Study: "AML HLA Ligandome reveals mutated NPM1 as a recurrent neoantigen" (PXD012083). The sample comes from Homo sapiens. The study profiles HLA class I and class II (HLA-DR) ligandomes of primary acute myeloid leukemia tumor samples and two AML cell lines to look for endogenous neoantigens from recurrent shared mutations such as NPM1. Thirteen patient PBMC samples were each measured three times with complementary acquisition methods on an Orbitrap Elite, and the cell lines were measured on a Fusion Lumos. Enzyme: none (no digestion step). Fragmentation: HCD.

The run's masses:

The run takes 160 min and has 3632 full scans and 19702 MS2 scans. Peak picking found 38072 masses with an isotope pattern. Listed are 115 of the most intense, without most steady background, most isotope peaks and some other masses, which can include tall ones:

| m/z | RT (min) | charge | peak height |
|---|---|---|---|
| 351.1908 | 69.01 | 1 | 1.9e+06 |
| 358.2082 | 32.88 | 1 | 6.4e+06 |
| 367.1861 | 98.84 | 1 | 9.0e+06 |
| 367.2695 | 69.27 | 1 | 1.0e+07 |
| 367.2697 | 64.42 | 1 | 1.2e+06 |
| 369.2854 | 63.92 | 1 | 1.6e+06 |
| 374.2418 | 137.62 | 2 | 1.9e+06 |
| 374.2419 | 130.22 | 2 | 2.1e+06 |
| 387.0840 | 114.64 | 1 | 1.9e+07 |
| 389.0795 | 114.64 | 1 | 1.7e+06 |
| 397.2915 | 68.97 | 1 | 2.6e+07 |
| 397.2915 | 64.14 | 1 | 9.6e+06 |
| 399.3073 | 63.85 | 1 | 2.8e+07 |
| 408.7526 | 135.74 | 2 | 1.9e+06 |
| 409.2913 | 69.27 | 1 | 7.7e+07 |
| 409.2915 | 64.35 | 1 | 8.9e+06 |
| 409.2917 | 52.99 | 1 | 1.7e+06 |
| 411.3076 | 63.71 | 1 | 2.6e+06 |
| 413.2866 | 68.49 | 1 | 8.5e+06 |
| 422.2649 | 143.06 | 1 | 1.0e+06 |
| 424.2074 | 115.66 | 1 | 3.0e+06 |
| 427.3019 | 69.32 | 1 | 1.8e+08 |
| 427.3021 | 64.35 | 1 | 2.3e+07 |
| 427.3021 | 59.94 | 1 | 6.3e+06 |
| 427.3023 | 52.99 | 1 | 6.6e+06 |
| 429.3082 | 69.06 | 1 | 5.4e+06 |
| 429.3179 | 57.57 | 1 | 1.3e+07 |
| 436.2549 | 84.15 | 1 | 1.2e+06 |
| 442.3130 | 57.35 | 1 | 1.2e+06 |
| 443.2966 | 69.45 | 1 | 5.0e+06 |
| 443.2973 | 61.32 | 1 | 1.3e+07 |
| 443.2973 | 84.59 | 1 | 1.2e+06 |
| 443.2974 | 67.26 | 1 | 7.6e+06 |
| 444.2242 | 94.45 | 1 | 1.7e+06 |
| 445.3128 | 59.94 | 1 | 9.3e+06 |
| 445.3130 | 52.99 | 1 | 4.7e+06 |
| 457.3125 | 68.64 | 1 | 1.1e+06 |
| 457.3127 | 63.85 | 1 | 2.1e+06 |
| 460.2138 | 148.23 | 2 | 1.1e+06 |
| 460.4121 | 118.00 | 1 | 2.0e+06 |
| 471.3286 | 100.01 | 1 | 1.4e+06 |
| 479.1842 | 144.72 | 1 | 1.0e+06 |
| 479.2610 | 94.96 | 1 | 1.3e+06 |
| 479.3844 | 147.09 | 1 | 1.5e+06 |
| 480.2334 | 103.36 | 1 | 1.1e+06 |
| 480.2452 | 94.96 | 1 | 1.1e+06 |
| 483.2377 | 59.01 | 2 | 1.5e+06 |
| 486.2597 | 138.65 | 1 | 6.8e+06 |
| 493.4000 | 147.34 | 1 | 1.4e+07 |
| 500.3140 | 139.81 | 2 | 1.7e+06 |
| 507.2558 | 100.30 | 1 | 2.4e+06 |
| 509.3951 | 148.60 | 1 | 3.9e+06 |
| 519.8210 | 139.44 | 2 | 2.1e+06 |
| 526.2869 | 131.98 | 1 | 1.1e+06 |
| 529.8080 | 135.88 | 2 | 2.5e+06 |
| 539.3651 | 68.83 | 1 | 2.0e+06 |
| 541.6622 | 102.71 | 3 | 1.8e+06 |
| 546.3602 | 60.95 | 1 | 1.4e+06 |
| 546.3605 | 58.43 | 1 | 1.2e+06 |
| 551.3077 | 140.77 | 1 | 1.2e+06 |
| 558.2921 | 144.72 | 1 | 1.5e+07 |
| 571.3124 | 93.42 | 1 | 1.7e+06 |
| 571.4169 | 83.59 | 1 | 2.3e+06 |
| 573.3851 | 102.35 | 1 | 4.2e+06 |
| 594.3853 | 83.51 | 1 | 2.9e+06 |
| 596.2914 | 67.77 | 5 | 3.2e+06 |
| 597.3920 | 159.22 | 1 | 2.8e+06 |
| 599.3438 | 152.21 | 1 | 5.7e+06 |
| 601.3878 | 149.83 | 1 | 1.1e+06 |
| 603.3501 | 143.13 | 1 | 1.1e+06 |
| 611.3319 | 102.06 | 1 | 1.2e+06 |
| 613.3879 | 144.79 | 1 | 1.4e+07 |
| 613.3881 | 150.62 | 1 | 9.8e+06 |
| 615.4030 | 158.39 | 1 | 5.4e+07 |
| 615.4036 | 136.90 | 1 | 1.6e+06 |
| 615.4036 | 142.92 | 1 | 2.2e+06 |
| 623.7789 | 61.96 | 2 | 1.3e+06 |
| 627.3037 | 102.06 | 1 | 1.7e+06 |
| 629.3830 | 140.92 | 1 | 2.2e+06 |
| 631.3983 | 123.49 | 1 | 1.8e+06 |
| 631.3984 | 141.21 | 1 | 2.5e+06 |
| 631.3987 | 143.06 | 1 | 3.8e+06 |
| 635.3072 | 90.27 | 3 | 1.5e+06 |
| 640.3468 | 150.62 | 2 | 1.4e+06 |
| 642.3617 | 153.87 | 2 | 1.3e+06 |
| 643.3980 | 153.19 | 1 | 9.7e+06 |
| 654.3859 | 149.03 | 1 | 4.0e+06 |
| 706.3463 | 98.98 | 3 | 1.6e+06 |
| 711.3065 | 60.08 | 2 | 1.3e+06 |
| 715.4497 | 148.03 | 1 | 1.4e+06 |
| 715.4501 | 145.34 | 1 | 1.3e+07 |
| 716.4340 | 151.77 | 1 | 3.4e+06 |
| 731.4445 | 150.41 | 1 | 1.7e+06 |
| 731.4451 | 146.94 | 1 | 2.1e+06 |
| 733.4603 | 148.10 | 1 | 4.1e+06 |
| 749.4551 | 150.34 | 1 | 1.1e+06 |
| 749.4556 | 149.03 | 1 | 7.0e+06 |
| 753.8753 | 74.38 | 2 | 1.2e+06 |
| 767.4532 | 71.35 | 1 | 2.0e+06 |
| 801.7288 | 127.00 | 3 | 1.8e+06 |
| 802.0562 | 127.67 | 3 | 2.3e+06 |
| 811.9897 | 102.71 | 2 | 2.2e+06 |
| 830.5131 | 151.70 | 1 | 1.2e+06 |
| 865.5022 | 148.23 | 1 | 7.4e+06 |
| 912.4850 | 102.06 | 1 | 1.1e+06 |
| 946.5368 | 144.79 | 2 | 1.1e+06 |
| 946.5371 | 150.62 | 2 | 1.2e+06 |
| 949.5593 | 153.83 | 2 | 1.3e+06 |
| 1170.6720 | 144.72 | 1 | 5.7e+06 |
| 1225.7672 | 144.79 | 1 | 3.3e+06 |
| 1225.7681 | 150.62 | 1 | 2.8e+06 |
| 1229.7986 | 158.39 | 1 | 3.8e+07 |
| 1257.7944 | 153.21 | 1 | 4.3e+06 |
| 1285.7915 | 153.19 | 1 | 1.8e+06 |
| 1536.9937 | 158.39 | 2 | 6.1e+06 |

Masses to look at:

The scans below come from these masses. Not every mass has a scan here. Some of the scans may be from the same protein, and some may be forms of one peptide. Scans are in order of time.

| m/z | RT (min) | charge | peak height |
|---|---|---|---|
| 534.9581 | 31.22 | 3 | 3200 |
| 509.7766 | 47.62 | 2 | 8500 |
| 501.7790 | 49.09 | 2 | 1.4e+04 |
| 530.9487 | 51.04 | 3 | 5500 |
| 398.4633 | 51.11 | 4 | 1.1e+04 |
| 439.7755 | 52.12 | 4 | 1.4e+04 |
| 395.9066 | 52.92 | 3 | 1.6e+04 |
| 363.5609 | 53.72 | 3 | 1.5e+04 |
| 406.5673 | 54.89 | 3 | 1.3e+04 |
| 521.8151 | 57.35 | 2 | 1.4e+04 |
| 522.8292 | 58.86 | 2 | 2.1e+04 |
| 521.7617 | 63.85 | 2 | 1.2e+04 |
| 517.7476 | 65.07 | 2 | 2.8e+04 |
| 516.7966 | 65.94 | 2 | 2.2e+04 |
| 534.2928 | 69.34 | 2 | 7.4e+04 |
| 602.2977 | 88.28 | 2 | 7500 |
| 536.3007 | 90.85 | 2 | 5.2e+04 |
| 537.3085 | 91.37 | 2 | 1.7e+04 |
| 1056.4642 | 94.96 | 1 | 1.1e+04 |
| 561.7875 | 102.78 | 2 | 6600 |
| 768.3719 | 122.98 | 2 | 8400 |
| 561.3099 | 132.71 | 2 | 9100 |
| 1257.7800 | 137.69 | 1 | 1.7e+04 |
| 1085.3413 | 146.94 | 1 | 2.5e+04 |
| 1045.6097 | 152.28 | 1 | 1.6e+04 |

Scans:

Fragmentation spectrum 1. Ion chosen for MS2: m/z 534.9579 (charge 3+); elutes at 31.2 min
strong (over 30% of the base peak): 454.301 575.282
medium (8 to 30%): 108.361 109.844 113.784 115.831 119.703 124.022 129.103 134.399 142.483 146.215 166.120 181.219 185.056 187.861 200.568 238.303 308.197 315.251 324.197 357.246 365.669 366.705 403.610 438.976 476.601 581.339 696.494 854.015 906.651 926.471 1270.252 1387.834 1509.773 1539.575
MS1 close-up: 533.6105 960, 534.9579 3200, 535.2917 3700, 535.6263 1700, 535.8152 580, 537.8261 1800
Fragment assignments:
y1-H2O	129.103
int(PPL)	308.197
b5 2+	324.197
y3	357.246
y4	454.301
b11 2+	575.282
First choice: KRKFSAGGDSDPPLK (60%)
From: Zinc finger CCCH domain-containing protein 11A (ZC3H11A, O75152), if the peptide is right

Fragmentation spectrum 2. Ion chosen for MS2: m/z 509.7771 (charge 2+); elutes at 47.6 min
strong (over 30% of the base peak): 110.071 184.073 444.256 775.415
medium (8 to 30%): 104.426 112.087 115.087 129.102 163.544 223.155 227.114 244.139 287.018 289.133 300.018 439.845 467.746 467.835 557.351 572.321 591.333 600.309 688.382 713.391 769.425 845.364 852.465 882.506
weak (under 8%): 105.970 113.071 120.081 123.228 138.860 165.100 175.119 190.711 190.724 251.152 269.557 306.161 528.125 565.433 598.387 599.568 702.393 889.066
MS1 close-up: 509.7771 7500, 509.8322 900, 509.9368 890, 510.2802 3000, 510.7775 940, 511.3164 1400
Fragment assignments:
Imm-R-NH3	112.087
b2-NH3	227.114
b2	244.139
y2-NH3	289.133
y2	306.161
y5	591.333
b6	600.309
y6	688.382
b7	713.391
y7	775.415
b8-NH3	852.465
First choice: SRSPTALRM (99%)
From: Very long chain fatty acid elongase 7 (ELOVL7, A1L3X0)

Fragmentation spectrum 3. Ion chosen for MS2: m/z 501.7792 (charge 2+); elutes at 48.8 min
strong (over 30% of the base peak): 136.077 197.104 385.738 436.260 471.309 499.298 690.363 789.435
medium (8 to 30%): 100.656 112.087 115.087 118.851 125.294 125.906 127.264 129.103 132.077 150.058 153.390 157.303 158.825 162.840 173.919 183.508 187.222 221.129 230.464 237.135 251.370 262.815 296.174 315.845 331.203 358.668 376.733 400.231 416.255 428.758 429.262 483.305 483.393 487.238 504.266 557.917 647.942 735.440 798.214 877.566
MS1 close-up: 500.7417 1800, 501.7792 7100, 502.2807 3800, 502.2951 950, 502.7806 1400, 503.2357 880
Fragment assignments:
Imm-R-NH3	112.087
y1	150.058
b2-NH3	197.104
b3-NH3	296.174
b7 2+	376.733
b4	400.231
a5	471.309
y4-NH3	487.238
b5	499.298
y4	504.266
y6	690.363
b7-NH3	735.440
y7	789.435
First choice: GRVSVPRTM (99%)
From: Ankyrin repeat domain-containing protein 50 (ANKRD50, Q9ULJ7)

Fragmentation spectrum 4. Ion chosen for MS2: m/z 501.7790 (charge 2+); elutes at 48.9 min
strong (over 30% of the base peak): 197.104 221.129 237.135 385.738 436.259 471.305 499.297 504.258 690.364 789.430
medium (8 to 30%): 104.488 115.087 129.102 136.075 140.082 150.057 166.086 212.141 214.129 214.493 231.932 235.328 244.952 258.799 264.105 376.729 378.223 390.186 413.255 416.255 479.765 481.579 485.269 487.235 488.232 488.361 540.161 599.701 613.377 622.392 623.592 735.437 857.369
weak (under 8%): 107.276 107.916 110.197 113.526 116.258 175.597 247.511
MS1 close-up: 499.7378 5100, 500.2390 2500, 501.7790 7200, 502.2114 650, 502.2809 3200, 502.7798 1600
Same precursor as scan 3 and at about the same time. Shared peaks include that scan's b5, b7 2+, y1, y4, y6 and y7.
Fragment assignments:
y1	150.057
b2-NH3	197.104
b2	214.129
b7 2+	376.729
y3-NH3	390.186
a5	471.305
y4-NH3	487.235
b5	499.297
y4	504.258
y6	690.364
y7	789.430
First choice: GRVSVPRTM (99%)
From: Ankyrin repeat domain-containing protein 50 (ANKRD50, Q9ULJ7)

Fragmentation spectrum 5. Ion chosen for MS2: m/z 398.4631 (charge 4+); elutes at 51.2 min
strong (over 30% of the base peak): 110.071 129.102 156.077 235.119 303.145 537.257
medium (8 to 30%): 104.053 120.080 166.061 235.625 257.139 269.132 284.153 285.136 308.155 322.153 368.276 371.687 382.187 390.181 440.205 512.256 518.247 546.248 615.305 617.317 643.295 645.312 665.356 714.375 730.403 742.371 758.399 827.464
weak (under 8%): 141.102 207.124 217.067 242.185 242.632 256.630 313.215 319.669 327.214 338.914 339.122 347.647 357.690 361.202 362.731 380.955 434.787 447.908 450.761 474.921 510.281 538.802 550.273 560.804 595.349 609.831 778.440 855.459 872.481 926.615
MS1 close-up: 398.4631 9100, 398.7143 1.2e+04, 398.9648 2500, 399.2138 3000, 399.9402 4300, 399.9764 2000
Fragment assignments:
Imm-M	104.053
Imm-H	110.071
Imm-F	120.080
a2	141.102
y1	156.077
y4 2+	269.132
y2-H2O	285.136
y2	303.145
int(PHF)	382.187
y3	440.205
y12 3+	474.921
int(KPHF)	510.281
int(PSRNG)	512.256
y4	537.257
int(PSRNGM)	643.295
y5	665.356
y6	778.440
First choice: APSRNGMVLKPHFH (99%)
From: Large ribosomal subunit protein eL13 (RPL13, P26373)

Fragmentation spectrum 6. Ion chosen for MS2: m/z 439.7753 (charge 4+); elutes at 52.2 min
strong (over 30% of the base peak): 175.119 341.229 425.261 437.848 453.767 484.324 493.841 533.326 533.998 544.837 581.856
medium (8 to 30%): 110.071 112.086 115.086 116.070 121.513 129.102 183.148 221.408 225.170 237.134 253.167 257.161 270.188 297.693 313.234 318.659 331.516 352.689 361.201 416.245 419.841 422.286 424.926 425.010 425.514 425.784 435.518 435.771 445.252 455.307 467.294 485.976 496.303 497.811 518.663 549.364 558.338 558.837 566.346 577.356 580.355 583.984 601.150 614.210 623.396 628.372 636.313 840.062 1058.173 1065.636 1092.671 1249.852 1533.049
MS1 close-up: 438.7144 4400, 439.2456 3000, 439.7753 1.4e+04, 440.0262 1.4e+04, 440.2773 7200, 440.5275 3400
Fragment assignments:
Imm-R-NH3	112.086
y1	175.119
b2-NH3	253.167
y2-NH3	257.161
b5 2+	297.693
a3	313.234
b3	341.229
b12 3+	424.926
b8 2+	425.261
y7 2+	425.784
precursor-NH3 4+	435.518
precursor-NH3 4+ M+1	435.771
b9-NH3 2+	445.252
b9 2+	453.767
y4-NH3	467.294
y4	484.324
y14 3+	496.303
y9 2+	497.811
y10 2+	533.326
y15 3+	533.998
b11 2+	558.837
b5-NH3	577.356
y11 2+	581.856
y5-NH3	623.396
b12-NH3 2+	628.372
First choice: RIAPRPASGPIRPIVR (99%)
From: Large ribosomal subunit protein eL13 (RPL13, P26373)

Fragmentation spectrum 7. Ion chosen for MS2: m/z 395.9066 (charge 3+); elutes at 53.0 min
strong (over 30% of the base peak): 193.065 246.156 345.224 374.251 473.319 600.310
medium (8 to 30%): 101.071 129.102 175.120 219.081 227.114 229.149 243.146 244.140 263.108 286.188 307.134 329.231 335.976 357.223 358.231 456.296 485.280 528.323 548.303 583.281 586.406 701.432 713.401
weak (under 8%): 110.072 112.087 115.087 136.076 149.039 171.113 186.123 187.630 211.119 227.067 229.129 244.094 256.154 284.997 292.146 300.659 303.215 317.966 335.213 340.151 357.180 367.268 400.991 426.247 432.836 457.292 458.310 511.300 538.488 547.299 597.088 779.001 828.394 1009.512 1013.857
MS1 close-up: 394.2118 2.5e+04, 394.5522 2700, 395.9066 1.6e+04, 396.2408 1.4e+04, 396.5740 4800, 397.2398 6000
Fragment assignments:
Imm-Q	101.071
Imm-R-NH3	112.087
y1-H2O	129.102
int(VA)	171.113
y3 2+	187.630
b2-NH3	227.114
b4 2+	243.146
int(QD)	244.094
b2	244.140
y2-NH3	286.188
b5-NH3 2+	292.146
b5 2+	300.659
y2	303.215
a3	329.231
int(IQD)	357.180
b3	357.223
y3	374.251
y4-NH3	456.296
a4	457.292
y4	473.319
b4	485.280
b9-H2O 2+	511.300
b5-NH3	583.281
y5	586.406
b5	600.310
y6	701.432
b6	713.401
First choice: SRIQDLVARK (99%)
From: Pleckstrin homology domain-containing family O member 1 (PLEKHO1, Q53GL0)

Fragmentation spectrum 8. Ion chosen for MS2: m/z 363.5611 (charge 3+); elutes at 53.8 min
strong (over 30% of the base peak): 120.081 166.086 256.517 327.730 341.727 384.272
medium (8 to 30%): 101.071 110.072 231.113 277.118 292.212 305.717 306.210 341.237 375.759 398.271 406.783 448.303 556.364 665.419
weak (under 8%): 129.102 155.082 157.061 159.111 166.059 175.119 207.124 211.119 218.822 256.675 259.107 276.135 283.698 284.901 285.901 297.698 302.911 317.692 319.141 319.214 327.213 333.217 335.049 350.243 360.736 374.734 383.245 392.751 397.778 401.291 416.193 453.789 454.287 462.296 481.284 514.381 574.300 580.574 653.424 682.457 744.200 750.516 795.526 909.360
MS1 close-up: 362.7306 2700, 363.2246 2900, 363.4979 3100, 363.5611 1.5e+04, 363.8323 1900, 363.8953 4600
Fragment assignments:
Imm-Q	101.071
Imm-F	120.081
y1	166.086
b2-NH3	211.119
b4 2+	256.675
y2-H2O	276.135
y2-NH3	277.118
b5-NH3 2+	297.698
b5 2+	306.210
int(RVA)	327.213
b6-NH3 2+	333.217
b6 2+	341.727
int(KRV)	384.272
b7 2+	398.271
b8-NH3 2+	453.789
b8-NH3 2+ M+1	454.287
b8 2+	462.296
b6-NH3	665.419
b6	682.457
b7	795.526
First choice: ARKRVAIQF (99%)
From: Sphingosine-1-phosphate lyase 1 (SGPL1, O95470)

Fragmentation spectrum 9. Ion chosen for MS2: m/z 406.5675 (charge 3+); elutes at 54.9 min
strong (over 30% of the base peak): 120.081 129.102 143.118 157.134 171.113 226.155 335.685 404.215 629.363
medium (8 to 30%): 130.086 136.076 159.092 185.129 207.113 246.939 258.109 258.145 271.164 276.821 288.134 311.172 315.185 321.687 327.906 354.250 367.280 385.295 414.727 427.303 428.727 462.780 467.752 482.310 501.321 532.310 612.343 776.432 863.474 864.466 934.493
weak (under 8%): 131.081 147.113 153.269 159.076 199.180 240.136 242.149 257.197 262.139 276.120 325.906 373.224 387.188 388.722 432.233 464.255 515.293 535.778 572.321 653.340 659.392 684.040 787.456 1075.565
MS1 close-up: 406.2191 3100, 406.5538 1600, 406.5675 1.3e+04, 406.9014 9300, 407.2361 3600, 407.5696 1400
Fragment assignments:
Imm-F	120.081
a2	157.134
b2	185.129
int(AVA)	242.149
y2-H2O	258.109
y4-NH3 2+	258.145
y2	276.120
y5 2+	315.185
int(PKK)	354.250
int(FPK)	373.224
y3-NH3	387.188
y6 2+	388.722
y3	404.215
y7 2+	432.233
y8 2+	467.752
int(PKKQ)	482.310
int(FPKK)	501.321
y4	532.310
y5-NH3	612.343
y5	629.363
y6	776.432
y8	934.493
First choice: LAVASFPKKQE (99%)
From: Cytochrome c oxidase subunit 7A2, mitochondrial (COX7A2, P14406)

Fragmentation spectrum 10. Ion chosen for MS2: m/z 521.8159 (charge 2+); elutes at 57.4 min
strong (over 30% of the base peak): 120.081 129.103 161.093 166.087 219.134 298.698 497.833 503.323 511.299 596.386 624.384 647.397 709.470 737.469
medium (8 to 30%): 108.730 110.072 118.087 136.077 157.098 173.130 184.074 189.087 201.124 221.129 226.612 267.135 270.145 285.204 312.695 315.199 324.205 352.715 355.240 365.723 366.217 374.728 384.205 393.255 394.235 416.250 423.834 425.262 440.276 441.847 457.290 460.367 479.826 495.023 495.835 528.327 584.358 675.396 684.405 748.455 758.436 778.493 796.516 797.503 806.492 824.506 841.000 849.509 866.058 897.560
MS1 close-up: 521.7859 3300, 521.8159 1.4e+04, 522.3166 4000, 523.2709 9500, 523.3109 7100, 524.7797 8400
Fragment assignments:
y1	118.087
y2-H2O	201.124
y2	219.134
b2	285.204
b5 2+	312.695
b4	511.299
a5	596.386
b5	624.384
a6	709.470
b6	737.469
y7	758.436
b7-H2O	806.492
b7	824.506
First choice: KRPEIISTV (99%)
From: Midasin (MDN1, Q9NU22)

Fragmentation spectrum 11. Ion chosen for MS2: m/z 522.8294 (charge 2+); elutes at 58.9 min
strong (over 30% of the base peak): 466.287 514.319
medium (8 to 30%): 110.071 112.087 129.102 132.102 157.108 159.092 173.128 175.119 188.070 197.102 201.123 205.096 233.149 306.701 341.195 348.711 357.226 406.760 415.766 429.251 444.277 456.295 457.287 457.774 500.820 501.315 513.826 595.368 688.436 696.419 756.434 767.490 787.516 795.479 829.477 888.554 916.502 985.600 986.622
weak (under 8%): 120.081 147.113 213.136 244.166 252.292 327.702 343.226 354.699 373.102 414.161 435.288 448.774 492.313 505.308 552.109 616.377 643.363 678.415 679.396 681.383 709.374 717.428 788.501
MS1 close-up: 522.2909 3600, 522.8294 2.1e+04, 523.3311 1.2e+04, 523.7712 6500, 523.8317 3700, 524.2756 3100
Fragment assignments:
Imm-R-NH3	112.087
y1	132.102
y2	233.149
b5 2+	306.701
b6-NH3 2+	348.711
b3	357.226
b7 2+	406.760
b8-NH3 2+	448.774
b4	456.295
b8 2+	457.287
precursor-H2O 2+	513.826
precursor-NH3 2+	514.319
b5-NH3	595.368
y6	688.436
b6-NH3	696.419
b7-NH3	795.479
y8	888.554
First choice: RTVVRTVTL (99%)
From: Zinc finger CCCH domain-containing protein 11A (ZC3H11A, O75152) (or a close relative)

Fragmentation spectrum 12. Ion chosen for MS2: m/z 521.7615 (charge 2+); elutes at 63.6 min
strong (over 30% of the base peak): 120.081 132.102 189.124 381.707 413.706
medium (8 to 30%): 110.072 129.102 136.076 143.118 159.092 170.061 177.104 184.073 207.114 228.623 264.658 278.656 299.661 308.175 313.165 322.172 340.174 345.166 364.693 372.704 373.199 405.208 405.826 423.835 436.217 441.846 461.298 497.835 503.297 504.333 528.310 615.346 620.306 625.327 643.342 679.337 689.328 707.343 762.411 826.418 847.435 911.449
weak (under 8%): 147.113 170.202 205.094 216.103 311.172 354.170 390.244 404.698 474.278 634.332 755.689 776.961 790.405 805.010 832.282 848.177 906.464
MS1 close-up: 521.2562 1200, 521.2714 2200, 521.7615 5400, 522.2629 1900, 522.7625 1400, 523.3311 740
Fragment assignments:
Imm-F	120.081
y1	132.102
y2	189.124
b6-H2O 2+	345.166
b6 2+	354.170
y4-H2O	405.208
b5	620.306
a6	679.337
b6-H2O	689.328
b6	707.343
b7-CH4SO	790.405
First choice: KRM(ox)GMSFGL (55%); alternatively KRMGM(ox)SFGL (40%)
From: Transcription factor Dp-2 (TFDP2, Q14188)

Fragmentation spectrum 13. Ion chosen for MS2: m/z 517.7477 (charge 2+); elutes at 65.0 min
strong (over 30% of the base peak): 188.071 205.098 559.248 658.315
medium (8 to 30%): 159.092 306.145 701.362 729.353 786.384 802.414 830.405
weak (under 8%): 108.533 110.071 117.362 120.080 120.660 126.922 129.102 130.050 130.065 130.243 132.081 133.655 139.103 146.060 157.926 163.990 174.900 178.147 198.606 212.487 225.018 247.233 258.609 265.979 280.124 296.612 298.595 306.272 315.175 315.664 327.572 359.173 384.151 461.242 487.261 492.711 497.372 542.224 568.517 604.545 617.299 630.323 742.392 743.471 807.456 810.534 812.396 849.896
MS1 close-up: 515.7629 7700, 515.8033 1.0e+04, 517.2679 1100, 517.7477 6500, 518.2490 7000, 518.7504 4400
Fragment assignments:
Imm-W	159.092
y1	205.098
y2	306.145
b3	315.175
y3-H2O	359.173
b5-NH3	542.224
b5	559.248
a6	630.323
b6	658.315
a7	701.362
b7	729.353
b8-H2O	812.396
b8	830.405
First choice: SAREDVATW (99%)
From: Nucleolar protein 14 (NOP14, P78316)

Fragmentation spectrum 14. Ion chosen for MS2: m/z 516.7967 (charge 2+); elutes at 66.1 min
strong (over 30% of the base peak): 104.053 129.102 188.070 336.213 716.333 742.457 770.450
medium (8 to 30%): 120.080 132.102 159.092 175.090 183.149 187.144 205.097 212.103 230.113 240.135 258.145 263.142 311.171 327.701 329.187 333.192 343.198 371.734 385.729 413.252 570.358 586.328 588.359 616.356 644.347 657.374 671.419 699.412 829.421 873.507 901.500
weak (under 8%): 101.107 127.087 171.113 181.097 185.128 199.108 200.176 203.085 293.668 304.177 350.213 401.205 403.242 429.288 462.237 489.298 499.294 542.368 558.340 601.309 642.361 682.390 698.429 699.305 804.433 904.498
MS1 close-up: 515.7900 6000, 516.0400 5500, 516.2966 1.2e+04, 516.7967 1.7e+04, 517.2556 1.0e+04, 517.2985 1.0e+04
Fragment assignments:
a1	101.107
Imm-M	104.053
y1	132.102
y2	263.142
b5 2+	293.668
b6 2+	350.213
b7 2+	385.729
b5	586.328
a6	671.419
b6-NH3	682.390
b6	699.412
a7	742.457
b7	770.450
b8	901.500
y8	904.498
First choice: KTREAIAML (99%)
From: Cohesin subunit SA-2 (STAG2, Q8N3U4)

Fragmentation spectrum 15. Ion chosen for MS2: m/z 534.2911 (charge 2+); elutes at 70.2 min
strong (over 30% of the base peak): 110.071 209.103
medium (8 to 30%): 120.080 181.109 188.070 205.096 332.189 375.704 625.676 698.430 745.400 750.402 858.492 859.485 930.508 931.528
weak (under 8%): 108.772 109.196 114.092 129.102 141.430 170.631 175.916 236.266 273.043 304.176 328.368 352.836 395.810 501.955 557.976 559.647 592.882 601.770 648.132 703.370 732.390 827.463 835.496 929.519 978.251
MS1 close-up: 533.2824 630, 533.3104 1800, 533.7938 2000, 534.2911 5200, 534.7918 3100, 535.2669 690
Fragment assignments:
Imm-H	110.071
a2	181.109
y1	205.096
b2	209.103
b6 2+	332.189
b7 2+	375.704
b7-H2O	732.390
b7	750.402
y7	859.485
y8	930.508
First choice: HAGRIQSIW (99%)
From: Histone deacetylase 7 (HDAC7, Q8WUI4) (or a close relative)

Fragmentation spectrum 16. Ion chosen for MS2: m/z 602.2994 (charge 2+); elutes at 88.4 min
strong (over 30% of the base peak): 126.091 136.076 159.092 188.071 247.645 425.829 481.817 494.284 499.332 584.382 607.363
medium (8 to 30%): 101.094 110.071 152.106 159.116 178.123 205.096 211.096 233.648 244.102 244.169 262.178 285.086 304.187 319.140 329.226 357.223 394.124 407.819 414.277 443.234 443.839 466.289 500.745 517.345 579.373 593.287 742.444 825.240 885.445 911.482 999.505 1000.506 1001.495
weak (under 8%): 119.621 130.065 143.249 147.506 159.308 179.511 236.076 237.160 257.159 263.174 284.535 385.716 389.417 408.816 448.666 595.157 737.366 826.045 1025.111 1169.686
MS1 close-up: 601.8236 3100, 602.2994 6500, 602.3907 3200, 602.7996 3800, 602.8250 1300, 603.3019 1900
Fragment assignments:
Imm-H	110.071
Imm-Y	136.076
Imm-W	159.092
y1	205.096
b4 2+	247.645
b5 2+	304.187
y2	319.140
a3	329.226
b3	357.223
b6 2+	385.716
b7 2+	443.234
a4	466.289
b4	494.284
a5	579.373
precursor-H2O 2+	593.287
b5	607.363
b7	885.445
b8	999.505
First choice: RTVHLYDNW (99%)
From: Very long chain fatty acid elongase 7 (ELOVL7, A1L3X0)

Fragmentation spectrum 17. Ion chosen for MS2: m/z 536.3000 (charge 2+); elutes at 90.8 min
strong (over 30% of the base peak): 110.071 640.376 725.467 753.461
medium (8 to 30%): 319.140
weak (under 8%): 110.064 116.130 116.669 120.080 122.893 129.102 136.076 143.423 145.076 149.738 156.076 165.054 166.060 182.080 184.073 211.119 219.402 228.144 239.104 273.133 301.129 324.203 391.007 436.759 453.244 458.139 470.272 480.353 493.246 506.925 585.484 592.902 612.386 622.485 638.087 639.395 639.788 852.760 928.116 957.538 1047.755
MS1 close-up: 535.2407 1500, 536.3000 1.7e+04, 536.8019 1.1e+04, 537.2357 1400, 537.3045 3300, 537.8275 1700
Fragment assignments:
Imm-H	110.071
Imm-Y	136.076
y1	182.080
b2-NH3	211.119
b2	228.144
y2-H2O	301.129
y2	319.140
b3-NH3	324.203
b8-H2O 2+	436.759
b4-NH3	453.244
b4	470.272
b6	640.376
a7	725.467
b7	753.461
First choice: ARIEIGLHY (99%)
From: LYR motif-containing protein 1 (LYRM1, O43325)

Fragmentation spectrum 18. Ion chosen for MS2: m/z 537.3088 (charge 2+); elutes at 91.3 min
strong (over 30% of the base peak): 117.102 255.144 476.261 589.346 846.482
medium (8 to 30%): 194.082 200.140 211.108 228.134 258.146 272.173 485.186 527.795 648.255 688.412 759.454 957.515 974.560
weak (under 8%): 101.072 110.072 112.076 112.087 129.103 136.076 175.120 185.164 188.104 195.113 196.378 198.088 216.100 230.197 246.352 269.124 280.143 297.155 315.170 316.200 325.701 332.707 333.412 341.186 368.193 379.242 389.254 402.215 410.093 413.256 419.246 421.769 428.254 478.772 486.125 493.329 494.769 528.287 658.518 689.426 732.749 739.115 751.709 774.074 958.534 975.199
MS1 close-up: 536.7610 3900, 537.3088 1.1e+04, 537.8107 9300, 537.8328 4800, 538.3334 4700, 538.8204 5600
Fragment assignments:
Imm-R-NH3	112.087
a2	200.140
b2-NH3	211.108
b2	228.134
int(SAV)	258.146
b3-H2O	297.155
b3	315.170
b4-H2O	368.193
y3-NH3	402.215
y3	419.246
y5	589.346
y6	688.412
y7	759.454
y8	846.482
b9	958.534
First choice: NISAVAVRFP (98%)
From: Plexin-D1 (PLXND1, Q9Y4D7)

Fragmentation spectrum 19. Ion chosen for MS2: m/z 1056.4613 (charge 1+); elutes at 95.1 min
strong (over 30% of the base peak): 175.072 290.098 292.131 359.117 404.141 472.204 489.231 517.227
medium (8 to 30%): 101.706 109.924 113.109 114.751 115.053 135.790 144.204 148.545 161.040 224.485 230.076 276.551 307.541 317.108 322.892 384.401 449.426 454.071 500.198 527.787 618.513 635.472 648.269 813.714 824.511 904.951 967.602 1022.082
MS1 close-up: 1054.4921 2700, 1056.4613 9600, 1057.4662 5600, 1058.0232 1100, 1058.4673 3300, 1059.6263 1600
Fragment assignments:
b2	175.072
b3	290.098
y2-H2O	292.131
int(SDN)	317.108
b4	404.141
a5	489.231
b5-NH3	500.198
b5	517.227
b6	648.269
First choice: SSDNIMVQY (90%)
From: Coatomer subunit gamma-2 (COPG2, Q9UBF2) (or a close relative)

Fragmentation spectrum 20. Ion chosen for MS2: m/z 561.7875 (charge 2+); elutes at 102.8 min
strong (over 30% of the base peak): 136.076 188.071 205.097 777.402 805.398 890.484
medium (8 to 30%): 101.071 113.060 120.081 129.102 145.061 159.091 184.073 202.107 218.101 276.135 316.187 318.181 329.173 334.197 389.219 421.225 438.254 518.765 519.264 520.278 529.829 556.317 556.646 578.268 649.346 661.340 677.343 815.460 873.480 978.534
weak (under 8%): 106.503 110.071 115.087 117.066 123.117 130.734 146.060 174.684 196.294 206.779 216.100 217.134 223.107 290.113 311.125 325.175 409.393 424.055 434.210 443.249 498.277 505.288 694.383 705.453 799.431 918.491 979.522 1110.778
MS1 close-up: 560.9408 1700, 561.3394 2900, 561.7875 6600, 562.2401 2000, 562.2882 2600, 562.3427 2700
Fragment assignments:
Imm-Q	101.071
a2	117.066
Imm-Y	136.076
b2	145.061
Imm-W	159.091
y1	205.097
b3-H2O	290.113
y2	318.181
int(NRVQ)	498.277
b5	578.268
a6	649.346
b6	677.343
a7	777.402
b7	805.398
y6	815.460
a8	890.484
b8	918.491
y7	978.534
First choice: GSYNRVQLW (99%)
From: Polyunsaturated fatty acid lipoxygenase ALOX12 (ALOX12, P18054)

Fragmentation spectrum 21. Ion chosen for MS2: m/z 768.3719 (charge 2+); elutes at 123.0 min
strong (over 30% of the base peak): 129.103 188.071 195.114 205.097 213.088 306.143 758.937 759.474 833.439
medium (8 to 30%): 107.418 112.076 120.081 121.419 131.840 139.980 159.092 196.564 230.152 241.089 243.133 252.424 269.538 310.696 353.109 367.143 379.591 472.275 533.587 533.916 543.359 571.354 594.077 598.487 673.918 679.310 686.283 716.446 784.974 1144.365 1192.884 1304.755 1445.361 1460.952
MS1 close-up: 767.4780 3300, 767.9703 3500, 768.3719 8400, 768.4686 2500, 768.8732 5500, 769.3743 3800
Fragment assignments:
Imm-F	120.081
Imm-W	159.092
y1	205.097
b2	230.152
y2	306.143
b4	472.275
b5	571.354
y6-NH3	686.283
b7	833.439
First choice: KTIEVFDPDANTW (99%)
From: Kelch-like protein 20 (KLHL20, Q9Y2M5)

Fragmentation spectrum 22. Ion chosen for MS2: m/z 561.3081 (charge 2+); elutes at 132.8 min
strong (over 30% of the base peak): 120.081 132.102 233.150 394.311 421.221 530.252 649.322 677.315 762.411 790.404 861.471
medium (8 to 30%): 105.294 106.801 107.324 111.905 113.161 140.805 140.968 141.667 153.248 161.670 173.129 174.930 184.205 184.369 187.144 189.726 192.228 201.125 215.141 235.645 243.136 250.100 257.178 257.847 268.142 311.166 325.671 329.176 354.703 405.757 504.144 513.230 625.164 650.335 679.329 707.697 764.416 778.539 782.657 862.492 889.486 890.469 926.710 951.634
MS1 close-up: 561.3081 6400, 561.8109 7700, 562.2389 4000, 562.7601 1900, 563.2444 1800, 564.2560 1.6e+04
Fragment assignments:
Imm-F	120.081
y1	132.102
y2-H2O	215.141
y2	233.150
b2-NH3	268.142
b4-NH3	513.230
b4	530.252
a5	649.322
b5	677.315
a6	762.411
b6	790.404
First choice: QRMNFLVTL (99%)
From: Piezo-type mechanosensitive ion channel component 1 (PIEZO1, Q92508)

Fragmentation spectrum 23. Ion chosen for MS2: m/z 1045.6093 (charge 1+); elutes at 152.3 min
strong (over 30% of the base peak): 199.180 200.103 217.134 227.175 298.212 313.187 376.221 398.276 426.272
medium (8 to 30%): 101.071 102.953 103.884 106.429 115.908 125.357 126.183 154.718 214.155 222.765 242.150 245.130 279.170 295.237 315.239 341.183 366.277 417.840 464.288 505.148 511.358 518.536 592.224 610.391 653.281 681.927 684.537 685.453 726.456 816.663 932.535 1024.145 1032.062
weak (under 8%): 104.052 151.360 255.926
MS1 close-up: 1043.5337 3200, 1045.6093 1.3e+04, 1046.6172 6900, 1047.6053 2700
Fragment assignments:
Imm-Q	101.071
Imm-M	104.052
a2	199.180
b2	227.175
y2	279.170
b3	298.212
int(LAQ)	313.187
y3	376.221
a4	398.276
b4	426.272
y8	932.535
First choice: ILAQIMPFL (95%)
From: Transducin-like enhancer protein 3 (TLE3, Q04726)

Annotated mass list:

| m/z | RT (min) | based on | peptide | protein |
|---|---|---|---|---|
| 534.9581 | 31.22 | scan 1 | KRKFSAGGDSDPPLK (uncertain) | ZC3H11A, if the peptide is right |
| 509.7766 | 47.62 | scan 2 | SRSPTALRM | ELOVL7 |
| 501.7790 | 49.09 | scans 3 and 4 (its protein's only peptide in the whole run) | GRVSVPRTM | ANKRD50 (rests on one peptide) |
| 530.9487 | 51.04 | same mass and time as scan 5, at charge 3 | APSRNGMVLKPHFH | RPL13 |
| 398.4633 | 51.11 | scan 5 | APSRNGMVLKPHFH | RPL13 |
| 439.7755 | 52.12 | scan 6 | RIAPRPASGPIRPIVR | RPL13 |
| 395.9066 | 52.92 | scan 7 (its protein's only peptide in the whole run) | SRIQDLVARK | PLEKHO1 (rests on one peptide) |
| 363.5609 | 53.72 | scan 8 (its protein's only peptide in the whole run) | ARKRVAIQF | SGPL1 (rests on one peptide) |
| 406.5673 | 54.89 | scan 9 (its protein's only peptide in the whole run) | LAVASFPKKQE | COX7A2 (rests on one peptide) |
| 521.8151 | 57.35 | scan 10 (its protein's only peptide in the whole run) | KRPEIISTV | MDN1 (rests on one peptide) |
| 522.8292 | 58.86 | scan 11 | RTVVRTVTL | ZC3H11A (or a close relative) |
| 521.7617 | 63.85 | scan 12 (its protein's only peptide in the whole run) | KRM(ox)GMSFGL (site uncertain) | TFDP2 (rests on one peptide) |
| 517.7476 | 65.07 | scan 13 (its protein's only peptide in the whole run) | SAREDVATW | NOP14 (rests on one peptide) |
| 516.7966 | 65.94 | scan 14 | KTREAIAML | STAG2 |
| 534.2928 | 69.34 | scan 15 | HAGRIQSIW | HDAC7 (or a close relative) |
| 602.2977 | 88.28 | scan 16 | RTVHLYDNW | ELOVL7 |
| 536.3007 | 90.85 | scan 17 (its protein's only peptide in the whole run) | ARIEIGLHY | LYRM1 (rests on one peptide) |
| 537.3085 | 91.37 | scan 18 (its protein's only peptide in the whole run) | NISAVAVRFP | PLXND1 (rests on one peptide) |
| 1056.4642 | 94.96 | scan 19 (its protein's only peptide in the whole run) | SSDNIMVQY | COPG2 (or a close relative) (rests on one peptide) |
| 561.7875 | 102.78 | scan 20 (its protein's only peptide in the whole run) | GSYNRVQLW | ALOX12 (rests on one peptide) |
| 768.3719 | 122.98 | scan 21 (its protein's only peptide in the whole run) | KTIEVFDPDANTW | KLHL20 (rests on one peptide) |
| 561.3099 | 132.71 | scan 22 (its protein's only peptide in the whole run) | QRMNFLVTL | PIEZO1 (rests on one peptide) |
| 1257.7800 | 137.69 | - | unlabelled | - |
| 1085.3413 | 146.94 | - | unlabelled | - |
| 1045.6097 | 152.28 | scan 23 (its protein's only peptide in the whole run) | ILAQIMPFL | TLE3 (rests on one peptide) |

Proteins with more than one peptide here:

- Scans 2 and 16: 2 peptides of Very long chain fatty acid elongase 7 (ELOVL7, A1L3X0). These scans cover residues 9-17 and 105-113 of its 281 residues.
- Scans 5 and 6: 2 peptides of Large ribosomal subunit protein eL13 (RPL13, P26373). These scans cover residues 2-15 and 45-60 of its 211 residues.